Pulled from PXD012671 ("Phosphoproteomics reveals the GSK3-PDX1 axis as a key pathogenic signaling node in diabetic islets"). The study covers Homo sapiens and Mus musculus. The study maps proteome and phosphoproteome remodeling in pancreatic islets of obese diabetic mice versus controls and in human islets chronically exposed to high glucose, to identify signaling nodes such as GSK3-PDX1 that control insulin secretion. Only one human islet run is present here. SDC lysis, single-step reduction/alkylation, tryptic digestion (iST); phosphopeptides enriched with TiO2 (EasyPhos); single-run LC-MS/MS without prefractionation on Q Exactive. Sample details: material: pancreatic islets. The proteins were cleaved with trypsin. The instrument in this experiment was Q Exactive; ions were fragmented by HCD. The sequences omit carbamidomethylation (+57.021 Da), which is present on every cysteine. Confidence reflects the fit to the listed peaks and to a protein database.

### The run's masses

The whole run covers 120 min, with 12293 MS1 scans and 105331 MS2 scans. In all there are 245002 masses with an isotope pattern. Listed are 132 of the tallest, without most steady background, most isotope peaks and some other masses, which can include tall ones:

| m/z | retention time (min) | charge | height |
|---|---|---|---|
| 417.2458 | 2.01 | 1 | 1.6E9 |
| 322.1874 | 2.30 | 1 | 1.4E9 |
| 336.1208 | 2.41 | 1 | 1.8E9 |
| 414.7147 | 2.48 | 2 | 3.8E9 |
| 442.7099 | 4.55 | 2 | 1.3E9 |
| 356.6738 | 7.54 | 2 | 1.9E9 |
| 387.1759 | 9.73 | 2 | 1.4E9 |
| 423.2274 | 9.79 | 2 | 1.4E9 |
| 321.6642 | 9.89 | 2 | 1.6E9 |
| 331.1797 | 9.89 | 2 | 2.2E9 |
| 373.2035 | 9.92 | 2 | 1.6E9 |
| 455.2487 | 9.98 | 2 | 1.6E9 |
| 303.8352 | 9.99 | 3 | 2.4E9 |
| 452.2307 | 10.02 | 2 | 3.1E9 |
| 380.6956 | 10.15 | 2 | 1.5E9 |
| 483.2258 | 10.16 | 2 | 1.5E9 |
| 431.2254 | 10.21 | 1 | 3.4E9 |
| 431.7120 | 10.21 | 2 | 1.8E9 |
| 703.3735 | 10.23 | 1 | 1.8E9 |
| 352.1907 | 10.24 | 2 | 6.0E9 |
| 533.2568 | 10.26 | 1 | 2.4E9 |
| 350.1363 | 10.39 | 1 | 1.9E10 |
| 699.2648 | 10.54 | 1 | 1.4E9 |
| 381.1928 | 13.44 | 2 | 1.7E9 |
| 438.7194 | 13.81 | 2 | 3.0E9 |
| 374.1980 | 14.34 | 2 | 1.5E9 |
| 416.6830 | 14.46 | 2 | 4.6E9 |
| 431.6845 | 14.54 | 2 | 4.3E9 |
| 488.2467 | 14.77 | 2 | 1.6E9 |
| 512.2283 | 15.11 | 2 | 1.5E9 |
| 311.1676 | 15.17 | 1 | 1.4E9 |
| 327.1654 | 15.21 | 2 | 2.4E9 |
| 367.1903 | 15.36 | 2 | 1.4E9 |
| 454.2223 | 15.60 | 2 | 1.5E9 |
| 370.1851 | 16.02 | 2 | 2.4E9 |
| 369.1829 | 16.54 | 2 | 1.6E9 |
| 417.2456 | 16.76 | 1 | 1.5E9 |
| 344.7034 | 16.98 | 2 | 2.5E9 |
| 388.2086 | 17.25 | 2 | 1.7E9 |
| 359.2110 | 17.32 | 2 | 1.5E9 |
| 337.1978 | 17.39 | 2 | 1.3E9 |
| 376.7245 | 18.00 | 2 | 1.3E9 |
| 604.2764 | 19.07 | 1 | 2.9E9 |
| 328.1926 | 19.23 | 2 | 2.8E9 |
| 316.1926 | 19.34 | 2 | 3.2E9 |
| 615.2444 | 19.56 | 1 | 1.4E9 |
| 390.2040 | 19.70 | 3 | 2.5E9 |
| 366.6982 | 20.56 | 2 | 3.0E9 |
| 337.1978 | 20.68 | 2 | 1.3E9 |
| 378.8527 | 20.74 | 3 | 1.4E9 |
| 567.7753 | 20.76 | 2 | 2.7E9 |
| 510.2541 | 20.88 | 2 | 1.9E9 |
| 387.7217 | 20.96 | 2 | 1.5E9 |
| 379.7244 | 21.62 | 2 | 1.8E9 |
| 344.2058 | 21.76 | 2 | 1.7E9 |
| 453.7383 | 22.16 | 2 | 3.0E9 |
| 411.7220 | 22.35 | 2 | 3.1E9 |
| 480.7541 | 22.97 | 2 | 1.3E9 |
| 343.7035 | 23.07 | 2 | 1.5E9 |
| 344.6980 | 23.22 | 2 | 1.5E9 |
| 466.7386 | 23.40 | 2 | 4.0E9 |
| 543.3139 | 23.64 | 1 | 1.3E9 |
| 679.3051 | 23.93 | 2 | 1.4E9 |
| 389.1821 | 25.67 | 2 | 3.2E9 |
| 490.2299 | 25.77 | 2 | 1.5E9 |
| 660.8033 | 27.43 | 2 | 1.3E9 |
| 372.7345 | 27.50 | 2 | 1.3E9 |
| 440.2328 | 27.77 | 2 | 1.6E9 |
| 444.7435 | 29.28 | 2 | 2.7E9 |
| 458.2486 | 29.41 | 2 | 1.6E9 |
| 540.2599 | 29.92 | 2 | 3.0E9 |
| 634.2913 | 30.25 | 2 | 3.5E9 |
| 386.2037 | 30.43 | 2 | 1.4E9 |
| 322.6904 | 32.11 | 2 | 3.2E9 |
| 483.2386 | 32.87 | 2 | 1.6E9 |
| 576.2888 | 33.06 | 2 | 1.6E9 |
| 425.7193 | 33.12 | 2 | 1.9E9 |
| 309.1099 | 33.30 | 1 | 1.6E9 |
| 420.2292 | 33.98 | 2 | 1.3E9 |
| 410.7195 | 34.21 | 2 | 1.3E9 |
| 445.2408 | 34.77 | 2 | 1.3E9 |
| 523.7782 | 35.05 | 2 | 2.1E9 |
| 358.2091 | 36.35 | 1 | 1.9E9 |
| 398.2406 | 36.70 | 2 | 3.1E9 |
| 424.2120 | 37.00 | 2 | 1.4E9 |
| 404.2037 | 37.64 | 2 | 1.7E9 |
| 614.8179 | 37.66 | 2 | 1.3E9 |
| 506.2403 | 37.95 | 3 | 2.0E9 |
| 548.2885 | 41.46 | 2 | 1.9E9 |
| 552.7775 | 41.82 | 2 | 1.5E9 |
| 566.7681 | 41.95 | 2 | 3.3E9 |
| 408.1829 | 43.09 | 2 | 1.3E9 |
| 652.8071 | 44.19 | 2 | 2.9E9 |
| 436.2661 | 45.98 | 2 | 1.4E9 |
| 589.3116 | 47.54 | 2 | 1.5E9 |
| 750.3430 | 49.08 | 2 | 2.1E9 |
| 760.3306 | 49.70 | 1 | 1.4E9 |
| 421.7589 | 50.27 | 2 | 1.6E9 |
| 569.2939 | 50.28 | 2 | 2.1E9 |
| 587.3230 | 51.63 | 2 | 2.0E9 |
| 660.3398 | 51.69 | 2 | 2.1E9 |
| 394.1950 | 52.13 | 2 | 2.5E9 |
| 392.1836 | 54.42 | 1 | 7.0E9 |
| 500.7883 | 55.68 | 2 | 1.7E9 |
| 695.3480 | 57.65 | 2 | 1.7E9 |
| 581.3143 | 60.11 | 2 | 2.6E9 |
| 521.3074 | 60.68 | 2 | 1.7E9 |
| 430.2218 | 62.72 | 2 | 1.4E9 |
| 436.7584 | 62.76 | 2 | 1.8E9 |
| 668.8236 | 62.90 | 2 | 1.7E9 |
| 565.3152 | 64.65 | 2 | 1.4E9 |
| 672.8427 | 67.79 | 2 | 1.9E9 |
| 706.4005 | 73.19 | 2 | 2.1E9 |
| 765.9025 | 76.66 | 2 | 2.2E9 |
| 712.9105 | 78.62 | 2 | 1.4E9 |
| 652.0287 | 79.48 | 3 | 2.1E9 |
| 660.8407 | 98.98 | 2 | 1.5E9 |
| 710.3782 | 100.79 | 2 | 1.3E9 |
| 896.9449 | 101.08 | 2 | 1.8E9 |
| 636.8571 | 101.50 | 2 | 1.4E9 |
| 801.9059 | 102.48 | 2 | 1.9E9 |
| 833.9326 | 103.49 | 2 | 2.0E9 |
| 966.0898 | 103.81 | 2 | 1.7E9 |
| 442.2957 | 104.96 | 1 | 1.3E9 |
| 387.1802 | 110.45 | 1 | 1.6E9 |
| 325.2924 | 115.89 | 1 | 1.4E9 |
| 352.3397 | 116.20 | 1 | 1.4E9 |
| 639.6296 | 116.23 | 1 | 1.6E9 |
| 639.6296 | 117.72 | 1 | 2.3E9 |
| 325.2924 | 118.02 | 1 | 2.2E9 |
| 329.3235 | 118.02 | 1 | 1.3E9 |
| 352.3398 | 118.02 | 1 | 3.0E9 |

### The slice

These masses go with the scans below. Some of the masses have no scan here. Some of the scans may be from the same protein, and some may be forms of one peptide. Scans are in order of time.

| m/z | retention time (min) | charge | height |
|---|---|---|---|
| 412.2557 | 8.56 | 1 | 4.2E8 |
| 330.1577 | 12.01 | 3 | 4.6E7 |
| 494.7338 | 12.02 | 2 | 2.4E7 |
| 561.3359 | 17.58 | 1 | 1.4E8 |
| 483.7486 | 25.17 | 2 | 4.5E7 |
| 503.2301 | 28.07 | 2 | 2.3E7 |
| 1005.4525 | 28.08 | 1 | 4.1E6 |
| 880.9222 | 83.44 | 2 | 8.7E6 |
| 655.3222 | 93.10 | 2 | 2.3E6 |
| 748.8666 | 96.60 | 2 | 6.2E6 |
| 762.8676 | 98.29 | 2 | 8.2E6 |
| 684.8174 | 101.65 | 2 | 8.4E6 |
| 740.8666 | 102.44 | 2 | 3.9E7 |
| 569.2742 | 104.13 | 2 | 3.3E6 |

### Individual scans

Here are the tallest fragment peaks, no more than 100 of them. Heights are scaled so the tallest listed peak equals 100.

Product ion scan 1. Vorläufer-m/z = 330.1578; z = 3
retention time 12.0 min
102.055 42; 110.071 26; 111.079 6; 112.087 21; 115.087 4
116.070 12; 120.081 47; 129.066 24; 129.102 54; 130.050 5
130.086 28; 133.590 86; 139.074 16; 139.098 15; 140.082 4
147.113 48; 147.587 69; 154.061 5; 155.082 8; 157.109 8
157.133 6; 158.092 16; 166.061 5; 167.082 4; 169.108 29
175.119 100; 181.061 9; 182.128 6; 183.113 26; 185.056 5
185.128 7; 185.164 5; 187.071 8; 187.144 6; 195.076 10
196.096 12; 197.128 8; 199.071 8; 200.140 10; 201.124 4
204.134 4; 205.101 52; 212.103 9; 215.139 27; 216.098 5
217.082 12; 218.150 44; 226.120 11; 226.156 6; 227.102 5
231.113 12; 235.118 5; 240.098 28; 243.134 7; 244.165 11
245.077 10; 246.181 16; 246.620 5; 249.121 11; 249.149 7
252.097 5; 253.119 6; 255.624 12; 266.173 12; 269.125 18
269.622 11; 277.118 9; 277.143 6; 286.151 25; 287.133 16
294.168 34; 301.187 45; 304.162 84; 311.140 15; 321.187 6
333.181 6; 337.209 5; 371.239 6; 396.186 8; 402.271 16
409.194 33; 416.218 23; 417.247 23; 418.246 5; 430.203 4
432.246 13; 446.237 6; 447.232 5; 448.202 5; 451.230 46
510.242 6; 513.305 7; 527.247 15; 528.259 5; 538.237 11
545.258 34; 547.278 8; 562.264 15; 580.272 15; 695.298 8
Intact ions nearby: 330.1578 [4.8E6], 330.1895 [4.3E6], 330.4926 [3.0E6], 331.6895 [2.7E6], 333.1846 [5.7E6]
Candidate peptides:
#1 RHDEFER [99%]
From: Pro-glucagon (GCG, P01275)
Interpreted peaks:
Imm-E 102.06
Imm-H 110.07
Imm-R-NH3 112.09
Imm-F 120.08
b2-NH3^2+ 139.07
b2^2+ 147.59
y1-H2O 157.11
y1-NH3 158.09
y1 175.12
b3-H2O^2+ 196.10
b3^2+ 205.10
y3^2+ 226.12
a2 266.17
b4^2+ 269.62
b2-NH3 277.14
y2-H2O 286.15
y2-NH3 287.13
b2 294.17
y2 304.16
b3 409.19
y3 451.23
a4 510.24
b4 538.24
y4-H2O 562.26
y4 580.27
y5 695.30

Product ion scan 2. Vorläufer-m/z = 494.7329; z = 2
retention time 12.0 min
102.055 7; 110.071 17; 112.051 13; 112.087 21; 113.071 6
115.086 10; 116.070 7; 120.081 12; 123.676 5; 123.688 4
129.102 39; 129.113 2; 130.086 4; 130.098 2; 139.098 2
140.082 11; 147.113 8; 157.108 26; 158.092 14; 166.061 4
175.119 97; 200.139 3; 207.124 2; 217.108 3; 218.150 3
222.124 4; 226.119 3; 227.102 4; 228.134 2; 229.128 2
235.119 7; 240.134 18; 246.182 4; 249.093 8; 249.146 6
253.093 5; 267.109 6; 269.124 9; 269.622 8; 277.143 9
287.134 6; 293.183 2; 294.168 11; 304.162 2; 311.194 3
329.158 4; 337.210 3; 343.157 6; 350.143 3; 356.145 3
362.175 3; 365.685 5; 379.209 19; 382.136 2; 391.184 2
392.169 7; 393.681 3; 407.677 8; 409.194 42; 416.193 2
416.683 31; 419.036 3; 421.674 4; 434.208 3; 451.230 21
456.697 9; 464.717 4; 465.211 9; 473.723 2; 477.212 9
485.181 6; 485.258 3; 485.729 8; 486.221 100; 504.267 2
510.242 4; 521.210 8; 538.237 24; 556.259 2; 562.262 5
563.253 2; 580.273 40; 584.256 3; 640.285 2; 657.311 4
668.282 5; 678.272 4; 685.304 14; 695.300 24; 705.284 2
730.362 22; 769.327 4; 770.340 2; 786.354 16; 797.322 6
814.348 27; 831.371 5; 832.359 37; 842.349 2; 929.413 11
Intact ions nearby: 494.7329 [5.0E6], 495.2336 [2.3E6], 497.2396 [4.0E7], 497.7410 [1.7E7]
The same neutral mass as scan 1, in a different charge state and at about the same time. The peaks in common include scan 1's b3, b4, b4^2+, y1, y2, y3, y4 and y5.
Candidate peptides:
#1 RHDEFER [99%]
From: Pro-glucagon (GCG, P01275)
Interpreted peaks:
Imm-E 102.06
Imm-H 110.07
Imm-R-NH3 112.09
Imm-F 120.08
a1 129.11
y1-H2O 157.11
y1-NH3 158.09
y1 175.12
internal-HD 253.09
b4^2+ 269.62
b2-NH3 277.14
y2-NH3 287.13
b2 294.17
y2 304.16
b5^2+ 343.16
internal-HDE 382.14
b3-H2O 391.18
b3-NH3 392.17
b6^2+ 407.68
b3 409.19
y6^2+ 416.68
y3-NH3 434.21
y3 451.23
precursor-H2O^2+ 485.73
precursor-NH3^2+ 486.22
a4 510.24
b4-NH3 521.21
b4 538.24
y4-H2O 562.26
y4 580.27
a5 657.31
b5-NH3 668.28
y5-NH3 678.27
b5 685.30
y5 695.30
a6 786.35
b6-NH3 797.32
b6 814.35
y6 832.36

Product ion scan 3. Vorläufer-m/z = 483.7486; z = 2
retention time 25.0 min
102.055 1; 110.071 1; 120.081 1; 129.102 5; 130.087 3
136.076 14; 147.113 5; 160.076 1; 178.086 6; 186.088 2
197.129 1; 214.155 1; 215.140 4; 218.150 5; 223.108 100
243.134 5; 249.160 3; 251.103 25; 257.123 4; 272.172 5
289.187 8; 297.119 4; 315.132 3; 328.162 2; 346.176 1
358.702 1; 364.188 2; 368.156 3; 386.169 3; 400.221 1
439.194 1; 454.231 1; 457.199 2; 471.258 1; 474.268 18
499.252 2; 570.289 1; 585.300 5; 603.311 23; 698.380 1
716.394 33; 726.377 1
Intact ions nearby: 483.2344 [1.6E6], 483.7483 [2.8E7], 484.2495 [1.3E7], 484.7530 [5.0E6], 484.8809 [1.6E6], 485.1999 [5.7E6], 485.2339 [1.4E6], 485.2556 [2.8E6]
Candidate peptides:
#1 SYLEGQAAK [99%]
From: Pro-glucagon (GCG, P01275)
Interpreted peaks:
Imm-E 102.06
y1-H2O 129.10
y1-NH3 130.09
Imm-Y 136.08
y1 147.11
internal-GQ 186.09
internal-LE-CO 215.14
y2 218.15
a2 223.11
internal-LE 243.13
b2 251.10
internal-GQA 257.12
y3 289.19
internal-EGQ-H2O 297.12
internal-EGQ 315.13
internal-GQAA 328.16
b3-H2O 346.18
y7^2+ 358.70
b3 364.19
internal-EGQA 386.17
y4-NH3 400.22
y5 474.27
y6-H2O 585.30
y6 603.31
y7-H2O 698.38
y7 716.39

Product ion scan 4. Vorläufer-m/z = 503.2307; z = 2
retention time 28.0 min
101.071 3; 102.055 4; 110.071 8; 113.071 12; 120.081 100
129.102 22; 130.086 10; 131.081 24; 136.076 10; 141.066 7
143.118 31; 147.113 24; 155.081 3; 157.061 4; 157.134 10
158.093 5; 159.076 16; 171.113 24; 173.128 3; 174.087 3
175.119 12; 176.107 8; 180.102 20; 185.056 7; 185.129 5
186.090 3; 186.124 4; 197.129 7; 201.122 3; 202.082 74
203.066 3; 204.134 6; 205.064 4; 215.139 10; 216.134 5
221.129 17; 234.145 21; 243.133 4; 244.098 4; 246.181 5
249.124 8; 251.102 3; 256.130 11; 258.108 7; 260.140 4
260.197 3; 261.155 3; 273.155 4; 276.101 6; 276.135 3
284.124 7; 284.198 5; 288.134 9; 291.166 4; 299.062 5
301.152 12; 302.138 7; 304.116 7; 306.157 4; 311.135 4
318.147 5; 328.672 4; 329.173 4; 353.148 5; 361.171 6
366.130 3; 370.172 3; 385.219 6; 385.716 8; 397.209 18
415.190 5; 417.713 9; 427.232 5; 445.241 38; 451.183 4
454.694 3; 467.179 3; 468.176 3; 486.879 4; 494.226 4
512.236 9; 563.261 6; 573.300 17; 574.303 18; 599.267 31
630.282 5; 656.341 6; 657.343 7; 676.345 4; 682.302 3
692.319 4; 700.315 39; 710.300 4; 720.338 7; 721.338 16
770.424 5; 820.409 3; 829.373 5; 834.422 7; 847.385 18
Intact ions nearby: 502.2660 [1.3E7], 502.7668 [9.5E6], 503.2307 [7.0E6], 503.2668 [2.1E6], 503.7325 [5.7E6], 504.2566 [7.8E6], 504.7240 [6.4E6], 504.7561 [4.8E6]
Candidate peptides:
#1 GTFTSDYSK [99%]
From: Pro-glucagon (GCG, P01275)
Interpreted peaks:
Imm-F 120.08
y1-H2O 129.10
y1-NH3 130.09
a2 131.08
Imm-Y 136.08
b2-H2O 141.07
y1 147.11
b2 159.08
y2-H2O 216.13
y2 234.15
b3-H2O 288.13
internal-TSD 304.12
internal-SDY 366.13
y3 397.21
y7-H2O^2+ 415.19
internal-FTSD 451.18
internal-TSDY 467.18
b5 494.23
y4 512.24
y5 599.27
y6-H2O 682.30
y6 700.32
y7-H2O 829.37
y7 847.39

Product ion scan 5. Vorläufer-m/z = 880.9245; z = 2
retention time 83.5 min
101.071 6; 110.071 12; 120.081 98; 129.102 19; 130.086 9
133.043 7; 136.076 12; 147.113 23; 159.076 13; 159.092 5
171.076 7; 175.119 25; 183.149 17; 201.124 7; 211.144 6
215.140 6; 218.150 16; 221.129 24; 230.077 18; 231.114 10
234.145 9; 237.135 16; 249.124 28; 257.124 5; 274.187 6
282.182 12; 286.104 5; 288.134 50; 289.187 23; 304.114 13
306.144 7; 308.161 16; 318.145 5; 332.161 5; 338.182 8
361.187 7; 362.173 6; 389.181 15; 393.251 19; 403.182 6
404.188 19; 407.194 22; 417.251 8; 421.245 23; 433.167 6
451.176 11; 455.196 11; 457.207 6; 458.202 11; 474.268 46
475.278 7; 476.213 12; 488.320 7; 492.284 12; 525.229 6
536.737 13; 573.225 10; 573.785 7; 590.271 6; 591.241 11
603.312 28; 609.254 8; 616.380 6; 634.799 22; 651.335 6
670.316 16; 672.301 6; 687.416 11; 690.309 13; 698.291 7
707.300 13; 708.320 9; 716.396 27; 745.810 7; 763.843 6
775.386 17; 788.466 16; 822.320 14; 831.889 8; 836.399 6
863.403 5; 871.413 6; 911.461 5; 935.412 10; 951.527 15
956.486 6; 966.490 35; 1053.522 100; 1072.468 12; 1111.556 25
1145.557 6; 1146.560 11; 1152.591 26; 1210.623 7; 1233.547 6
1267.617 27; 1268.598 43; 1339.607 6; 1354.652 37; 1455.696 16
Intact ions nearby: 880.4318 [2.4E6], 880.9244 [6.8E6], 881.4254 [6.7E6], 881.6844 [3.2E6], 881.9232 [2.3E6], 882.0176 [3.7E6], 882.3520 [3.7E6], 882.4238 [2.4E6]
Relative to scan 3, the neutral mass is about 794.35 Da heavier. Recurring here: scan 3's y1, y2, y3, y5, y6 and y7.
Candidate peptides:
#1 GTFTSDVSSYLEGQAAK [99%]
From: Pro-glucagon (GCG, P01275)
Interpreted peaks:
Imm-Q 101.07
Imm-F 120.08
y1-H2O 129.10
y1-NH3 130.09
Imm-Y 136.08
y1 147.11
b2 159.08
y2-NH3 201.12
y2 218.15
internal-TF-CO 221.13
internal-TF-H2O 231.11
internal-TF 249.12
internal-GQA 257.12
internal-TSD-H2O 286.10
b3-H2O 288.13
y3 289.19
internal-TSD 304.11
b3 306.14
b4-H2O 389.18
internal-TSDV 403.18
b4 407.19
y4 417.25
y5 474.27
b5-H2O 476.21
b6-H2O 591.24
y6 603.31
b6 609.25
b7-H2O 690.31
b7 708.32
y7 716.40
y9 966.49
y10 1053.52
y11 1152.59
y12 1267.62
y13 1354.65
y14 1455.70

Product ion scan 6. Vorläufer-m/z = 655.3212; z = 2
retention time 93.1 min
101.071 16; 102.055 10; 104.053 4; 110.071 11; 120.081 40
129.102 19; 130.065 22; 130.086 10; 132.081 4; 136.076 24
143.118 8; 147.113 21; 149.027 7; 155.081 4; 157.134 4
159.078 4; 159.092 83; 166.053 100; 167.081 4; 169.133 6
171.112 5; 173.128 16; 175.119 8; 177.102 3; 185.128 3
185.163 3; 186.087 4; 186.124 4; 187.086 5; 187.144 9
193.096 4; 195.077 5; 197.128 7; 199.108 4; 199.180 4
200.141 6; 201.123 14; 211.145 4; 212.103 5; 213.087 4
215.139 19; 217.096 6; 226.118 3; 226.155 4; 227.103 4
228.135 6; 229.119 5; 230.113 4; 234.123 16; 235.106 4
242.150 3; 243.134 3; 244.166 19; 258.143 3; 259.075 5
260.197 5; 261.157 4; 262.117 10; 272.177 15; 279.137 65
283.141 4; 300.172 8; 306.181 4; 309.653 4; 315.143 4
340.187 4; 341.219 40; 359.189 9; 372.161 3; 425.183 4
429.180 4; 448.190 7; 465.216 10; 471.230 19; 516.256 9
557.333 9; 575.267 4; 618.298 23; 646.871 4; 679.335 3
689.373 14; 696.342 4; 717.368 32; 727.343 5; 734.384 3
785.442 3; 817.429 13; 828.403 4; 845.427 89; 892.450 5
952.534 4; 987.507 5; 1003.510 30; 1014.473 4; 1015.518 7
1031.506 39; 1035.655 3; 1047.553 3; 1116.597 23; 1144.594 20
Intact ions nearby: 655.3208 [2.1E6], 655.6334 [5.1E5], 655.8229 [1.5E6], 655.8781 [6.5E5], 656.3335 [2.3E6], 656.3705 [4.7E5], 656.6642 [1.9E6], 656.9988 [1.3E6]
Candidate peptides:
#1 RAQDFVQWLM(ox) [99%]
From: Pro-glucagon (GCG, P01275)
Interpreted peaks:
Imm-Q 101.07
y1-CH4SO 102.06
Imm-M 104.05
Imm-F 120.08
Imm-W 159.09
y1 166.05
internal-VQ-CO 200.14
y2-CH4SO 215.14
internal-VQ 228.14
internal-WL-CO 272.18
y2 279.14
internal-WL 300.17
b5^2+ 309.65
internal-QW 315.14
b6^2+ 359.19
y3 465.22
b4 471.23
b8^2+ 516.26
y4-H2O 575.27
b5 618.30
a6 689.37
b6 717.37
a7 817.43
b7-NH3 828.40
b7 845.43
a8 1003.51
b8-NH3 1014.47
b8 1031.51
a9 1116.60
b9 1144.59

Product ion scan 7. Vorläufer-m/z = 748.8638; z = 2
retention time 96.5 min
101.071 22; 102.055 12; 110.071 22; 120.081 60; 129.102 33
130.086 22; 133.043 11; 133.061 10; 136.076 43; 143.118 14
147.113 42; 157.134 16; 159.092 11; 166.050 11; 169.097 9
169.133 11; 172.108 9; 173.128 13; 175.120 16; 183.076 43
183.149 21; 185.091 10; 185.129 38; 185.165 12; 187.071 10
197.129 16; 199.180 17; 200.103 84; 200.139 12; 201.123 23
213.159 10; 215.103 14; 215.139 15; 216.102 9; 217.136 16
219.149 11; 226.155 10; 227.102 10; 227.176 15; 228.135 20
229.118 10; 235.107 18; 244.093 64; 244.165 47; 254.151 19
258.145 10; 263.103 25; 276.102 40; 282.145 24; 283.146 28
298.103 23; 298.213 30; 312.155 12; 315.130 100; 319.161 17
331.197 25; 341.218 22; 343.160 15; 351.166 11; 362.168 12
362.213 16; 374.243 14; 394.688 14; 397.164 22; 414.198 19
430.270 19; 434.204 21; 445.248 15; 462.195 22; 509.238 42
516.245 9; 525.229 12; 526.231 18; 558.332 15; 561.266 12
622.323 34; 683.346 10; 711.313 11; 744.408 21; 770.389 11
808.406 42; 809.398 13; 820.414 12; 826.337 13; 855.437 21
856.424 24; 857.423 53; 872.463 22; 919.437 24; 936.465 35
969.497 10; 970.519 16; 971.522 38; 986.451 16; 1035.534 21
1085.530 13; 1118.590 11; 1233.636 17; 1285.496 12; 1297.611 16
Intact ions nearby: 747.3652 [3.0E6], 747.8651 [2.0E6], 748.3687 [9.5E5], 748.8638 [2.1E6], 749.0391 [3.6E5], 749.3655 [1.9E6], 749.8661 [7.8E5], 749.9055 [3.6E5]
Candidate peptides:
#1 AQDFVQWLM(ox)NTK [99%]
From: Pro-glucagon (GCG, P01275)
Interpreted peaks:
Imm-Q 101.07
Imm-F 120.08
y1-H2O 129.10
y1-NH3 130.09
y1 147.11
Imm-W 159.09
a2 172.11
b2-NH3 183.08
b2 200.10
b3-NH3 298.10
b3 315.13
internal-DFV 362.17
a4 434.20
b4 462.20
y4 509.24
b5 561.27
y5 622.32
y6-CH4SO 744.41
y6 808.41
y7-CH4SO 872.46
y7-NH3 919.44
y7 936.47
y8 1035.53

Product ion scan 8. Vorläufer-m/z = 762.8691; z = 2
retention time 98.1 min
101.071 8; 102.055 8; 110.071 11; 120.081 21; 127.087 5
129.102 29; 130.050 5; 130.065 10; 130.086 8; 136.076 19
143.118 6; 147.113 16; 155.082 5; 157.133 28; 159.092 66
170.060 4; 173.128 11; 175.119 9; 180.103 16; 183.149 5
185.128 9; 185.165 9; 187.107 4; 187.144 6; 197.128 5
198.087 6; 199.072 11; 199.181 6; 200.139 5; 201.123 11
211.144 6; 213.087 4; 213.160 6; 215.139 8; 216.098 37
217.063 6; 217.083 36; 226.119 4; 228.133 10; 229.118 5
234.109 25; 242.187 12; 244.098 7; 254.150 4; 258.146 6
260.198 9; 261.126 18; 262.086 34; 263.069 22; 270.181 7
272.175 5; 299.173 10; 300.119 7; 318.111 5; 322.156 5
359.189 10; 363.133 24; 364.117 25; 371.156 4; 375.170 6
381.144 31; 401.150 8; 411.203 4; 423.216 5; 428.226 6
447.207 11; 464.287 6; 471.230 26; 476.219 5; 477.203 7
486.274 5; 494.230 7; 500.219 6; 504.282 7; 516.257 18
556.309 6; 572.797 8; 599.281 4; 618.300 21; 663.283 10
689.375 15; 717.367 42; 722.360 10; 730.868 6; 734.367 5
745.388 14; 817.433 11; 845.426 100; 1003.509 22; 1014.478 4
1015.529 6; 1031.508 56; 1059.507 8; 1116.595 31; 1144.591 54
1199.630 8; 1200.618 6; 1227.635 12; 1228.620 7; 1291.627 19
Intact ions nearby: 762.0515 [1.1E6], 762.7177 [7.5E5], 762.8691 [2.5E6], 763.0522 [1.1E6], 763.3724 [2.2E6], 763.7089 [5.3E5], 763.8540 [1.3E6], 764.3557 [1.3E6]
Against scan 6, the neutral mass is about 215.10 Da heavier. Shared peaks include that scan's b4, b5, b6, b6^2+, b7, b8, b8^2+ and b9. Shifted by that mass: that scan's y1 to 381.14 (y3 here), y2 to 494.23 (y4 here).
Candidate peptides:
#1 RAQDFVQWLM(ox)NT [99%]
From: Pro-glucagon (GCG, P01275)
Interpreted peaks:
Imm-Q 101.07
y1-H2O 102.06
Imm-F 120.08
Imm-W 159.09
internal-VQ-CO 200.14
y2-H2O 216.10
y2-NH3 217.08
internal-VQ 228.13
y2 234.11
internal-LM(ox) 261.13
internal-M(ox)N 262.09
b6^2+ 359.19
y3-H2O 363.13
y3-NH3 364.12
internal-LM(ox)N 375.17
y3 381.14
b7^2+ 423.22
internal-QWL 428.23
internal-WLM(ox) 447.21
b4 471.23
y4-H2O 476.22
y4-NH3 477.20
y4 494.23
b8^2+ 516.26
b9^2+ 572.80
b5 618.30
y5-NH3 663.28
a6 689.38
b6 717.37
precursor-CH4SO^2+ 730.87
a7 817.43
b7 845.43
a8 1003.51
b8-NH3 1014.48
b8 1031.51
a9 1116.60
b9 1144.59
b10-CH4SO 1227.64
b10 1291.63

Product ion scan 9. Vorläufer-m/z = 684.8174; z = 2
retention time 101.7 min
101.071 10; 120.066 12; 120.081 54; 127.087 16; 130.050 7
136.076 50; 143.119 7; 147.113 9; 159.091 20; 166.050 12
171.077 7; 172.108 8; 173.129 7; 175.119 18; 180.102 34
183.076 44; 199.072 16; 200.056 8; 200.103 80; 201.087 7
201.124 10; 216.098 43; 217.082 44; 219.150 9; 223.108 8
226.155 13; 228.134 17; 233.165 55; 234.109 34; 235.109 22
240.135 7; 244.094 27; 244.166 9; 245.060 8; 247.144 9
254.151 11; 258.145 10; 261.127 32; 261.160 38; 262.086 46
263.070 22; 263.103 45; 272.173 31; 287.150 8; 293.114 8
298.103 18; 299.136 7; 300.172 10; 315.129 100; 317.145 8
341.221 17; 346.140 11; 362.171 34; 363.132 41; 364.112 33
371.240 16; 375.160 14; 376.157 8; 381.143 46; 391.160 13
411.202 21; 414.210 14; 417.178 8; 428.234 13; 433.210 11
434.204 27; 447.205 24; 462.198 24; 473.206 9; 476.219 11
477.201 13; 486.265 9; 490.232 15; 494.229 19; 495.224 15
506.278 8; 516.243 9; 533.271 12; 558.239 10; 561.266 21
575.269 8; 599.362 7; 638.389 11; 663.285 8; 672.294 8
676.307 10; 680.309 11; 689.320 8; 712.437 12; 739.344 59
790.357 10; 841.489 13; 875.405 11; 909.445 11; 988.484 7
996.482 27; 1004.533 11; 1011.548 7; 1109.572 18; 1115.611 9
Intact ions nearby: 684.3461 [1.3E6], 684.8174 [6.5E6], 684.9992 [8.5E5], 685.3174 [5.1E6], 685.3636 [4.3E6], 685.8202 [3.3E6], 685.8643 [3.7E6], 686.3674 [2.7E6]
Compared with scan 7, this peptide measures about 128.09 Da lighter. Recurring here: that scan's b2, b3, b4 and b5. Shifted by that mass: scan 7's y4 to 381.14 (y3 here), y5 to 494.23 (y4 here), y6 to 680.31 (y5 here).
Candidate peptides:
#1 AQDFVQWLM(ox)NT [99%]
From: Pro-glucagon (GCG, P01275)
Interpreted peaks:
Imm-Q 101.07
y1 120.07
Imm-F 120.08
Imm-W 159.09
a2 172.11
b2-NH3 183.08
b2 200.10
y2-H2O 216.10
y2-NH3 217.08
y2 234.11
b3-NH3 298.10
b3 315.13
y3-CH4SO 317.15
internal-DFV 362.17
y3-H2O 363.13
y3 381.14
internal-QDF 391.16
internal-VQW 414.21
a4 434.20
internal-WLM(ox) 447.21
b4 462.20
y4-H2O 476.22
y4-NH3 477.20
internal-QDFV 490.23
y4 494.23
a5 533.27
b5 561.27
y5-NH3 663.29
b6-NH3 672.29
precursor-NH3^2+ 676.31
y5 680.31
b6 689.32
y6-H2O 790.36
b7 875.41
b8 988.48

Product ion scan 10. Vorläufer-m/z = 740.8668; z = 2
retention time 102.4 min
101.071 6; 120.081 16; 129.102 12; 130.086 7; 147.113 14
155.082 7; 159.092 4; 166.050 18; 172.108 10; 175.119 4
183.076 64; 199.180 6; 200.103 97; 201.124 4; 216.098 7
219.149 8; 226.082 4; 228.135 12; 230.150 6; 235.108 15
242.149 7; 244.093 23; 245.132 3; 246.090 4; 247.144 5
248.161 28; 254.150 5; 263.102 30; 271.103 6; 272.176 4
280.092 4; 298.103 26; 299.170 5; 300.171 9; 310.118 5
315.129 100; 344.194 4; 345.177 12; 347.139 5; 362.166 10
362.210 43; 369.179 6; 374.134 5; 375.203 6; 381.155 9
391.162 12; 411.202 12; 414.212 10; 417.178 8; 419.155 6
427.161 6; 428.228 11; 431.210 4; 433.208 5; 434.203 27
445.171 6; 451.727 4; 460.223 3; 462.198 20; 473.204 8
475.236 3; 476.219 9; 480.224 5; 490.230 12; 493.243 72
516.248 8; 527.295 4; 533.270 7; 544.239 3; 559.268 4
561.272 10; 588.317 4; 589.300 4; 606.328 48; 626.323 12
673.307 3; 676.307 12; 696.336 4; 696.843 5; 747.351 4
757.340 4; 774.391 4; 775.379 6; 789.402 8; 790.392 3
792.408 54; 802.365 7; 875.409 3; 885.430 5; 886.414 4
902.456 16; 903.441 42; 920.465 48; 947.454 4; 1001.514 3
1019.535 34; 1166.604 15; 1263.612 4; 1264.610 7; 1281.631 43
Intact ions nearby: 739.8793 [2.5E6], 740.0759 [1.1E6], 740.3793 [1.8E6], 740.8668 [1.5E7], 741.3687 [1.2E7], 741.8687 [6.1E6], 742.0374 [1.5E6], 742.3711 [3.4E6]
Against scan 7, the neutral mass is about 15.99 Da lighter. Recurring here: that scan's b2, b3, b4, b5 and y1. Shifted by that mass: that scan's y4 to 493.24, y5 to 606.33, y6 to 792.41, y7 to 920.47, y8 to 1019.54.
Candidate peptides:
#1 AQDFVQWLMNTK [99%]
From: Pro-glucagon (GCG, P01275)
Interpreted peaks:
Imm-Q 101.07
Imm-F 120.08
y1-H2O 129.10
y1-NH3 130.09
y1 147.11
Imm-W 159.09
a2 172.11
b2-NH3 183.08
b2 200.10
internal-NT 216.10
internal-FV-CO 219.15
internal-VQ 228.14
y2-H2O 230.15
internal-DF-CO 235.11
internal-QD 244.09
internal-LM 245.13
internal-MN 246.09
internal-FV 247.14
y2 248.16
internal-DF 263.10
internal-WL-CO 272.18
b3-NH3 298.10
internal-WL 300.17
b3 315.13
y3-H2O 344.19
y3-NH3 345.18
internal-MNT 347.14
internal-FVQ 375.20
internal-QDF 391.16
internal-VQW 414.21
internal-QWL 428.23
internal-WLM 431.21
a4 434.20
b4-NH3 445.17
y7-H2O^2+ 451.73
internal-LMNT 460.22
b4 462.20
y4-H2O 475.24
y4-NH3 476.22
internal-QDFV 490.23
y4 493.24
internal-VQWL 527.30
a5 533.27
b5-NH3 544.24
internal-QWLM 559.27
b5 561.27
y5-H2O 588.32
y5-NH3 589.30
y5 606.33
y11-H2O^2+ 696.34
y11-H2O^2+ 13C 696.84
y6-H2O 774.39
y6-NH3 775.38
y6 792.41
b7 875.41
y7-H2O 902.46
y7-NH3 903.44
y7 920.47
y8 1019.54
y9 1166.60
y10-H2O 1263.61
y10-NH3 1264.61
y10 1281.63

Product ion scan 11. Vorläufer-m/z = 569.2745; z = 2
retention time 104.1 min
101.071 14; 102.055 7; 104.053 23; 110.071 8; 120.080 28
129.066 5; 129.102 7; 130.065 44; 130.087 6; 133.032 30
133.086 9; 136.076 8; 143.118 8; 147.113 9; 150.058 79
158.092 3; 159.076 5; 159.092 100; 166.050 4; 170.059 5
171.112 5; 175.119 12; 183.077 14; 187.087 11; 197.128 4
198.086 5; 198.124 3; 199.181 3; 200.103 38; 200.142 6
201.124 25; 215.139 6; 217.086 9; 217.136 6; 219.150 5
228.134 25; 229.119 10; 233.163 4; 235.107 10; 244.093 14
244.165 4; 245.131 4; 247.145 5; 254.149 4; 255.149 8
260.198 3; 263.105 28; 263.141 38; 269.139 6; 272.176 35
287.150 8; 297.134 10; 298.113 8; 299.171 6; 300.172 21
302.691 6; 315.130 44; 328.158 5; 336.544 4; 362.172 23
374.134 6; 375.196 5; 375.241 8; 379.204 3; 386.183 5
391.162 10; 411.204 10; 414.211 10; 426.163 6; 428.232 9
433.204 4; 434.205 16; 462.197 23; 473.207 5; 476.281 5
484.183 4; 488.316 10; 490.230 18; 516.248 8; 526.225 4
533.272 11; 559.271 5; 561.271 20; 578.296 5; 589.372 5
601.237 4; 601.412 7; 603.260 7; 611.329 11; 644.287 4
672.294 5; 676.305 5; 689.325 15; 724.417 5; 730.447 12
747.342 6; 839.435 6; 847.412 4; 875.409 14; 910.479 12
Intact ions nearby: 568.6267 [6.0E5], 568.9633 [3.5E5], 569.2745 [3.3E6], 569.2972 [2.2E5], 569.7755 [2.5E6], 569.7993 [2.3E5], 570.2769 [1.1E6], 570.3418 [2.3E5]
Compared with scan 10, this peptide measures about 343.18 Da lighter. Recurring here: that scan's b2, b3, b4, b5 and b7. Moved by the same mass: that scan's y4 to 150.06 (y1 here), y5 to 263.14 (y2 here).
Candidate peptides:
#1 AQDFVQWLM [99%]
From: Pro-glucagon (GCG, P01275)
Interpreted peaks:
Imm-Q 101.07
Imm-M 104.05
Imm-F 120.08
y1 150.06
Imm-W 159.09
b2-NH3 183.08
b2 200.10
y2-H2O 245.13
y2 263.14
b3 315.13
internal-DFV 362.17
internal-QDF 391.16
internal-VQW 414.21
internal-QWL 428.23
a4 434.21
b4 462.20
internal-QDFV 490.23
a5 533.27
y4-H2O 559.27
b5 561.27
b6-NH3 672.29
b6 689.33
a7 847.41
b7 875.41

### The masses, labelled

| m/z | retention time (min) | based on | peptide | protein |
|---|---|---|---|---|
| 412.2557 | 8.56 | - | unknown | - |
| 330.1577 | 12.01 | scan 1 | RHDEFER | GCG |
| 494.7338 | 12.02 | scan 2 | RHDEFER | GCG |
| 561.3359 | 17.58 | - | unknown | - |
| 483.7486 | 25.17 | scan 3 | SYLEGQAAK | GCG |
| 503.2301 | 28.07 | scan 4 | GTFTSDYSK | GCG |
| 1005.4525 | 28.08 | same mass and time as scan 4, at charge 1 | GTFTSDYSK | GCG |
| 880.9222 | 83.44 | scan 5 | GTFTSDVSSYLEGQAAK | GCG |
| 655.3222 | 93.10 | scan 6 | RAQDFVQWLM(ox) | GCG |
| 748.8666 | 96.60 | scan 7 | AQDFVQWLM(ox)NTK | GCG |
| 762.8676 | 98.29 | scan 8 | RAQDFVQWLM(ox)NT | GCG |
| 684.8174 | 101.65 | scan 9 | AQDFVQWLM(ox)NT | GCG |
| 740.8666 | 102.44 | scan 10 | AQDFVQWLMNTK | GCG |
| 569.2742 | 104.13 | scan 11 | AQDFVQWLM | GCG |

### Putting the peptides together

- Scans 1, 2, 3, 4, 5, 6, 7, 8, 9, 10 and 11: 9 peptides of Pro-glucagon (GCG, P01275). These scans cover residues 56-64, 70-82, 91-97 and 101-117 of its 180 residues.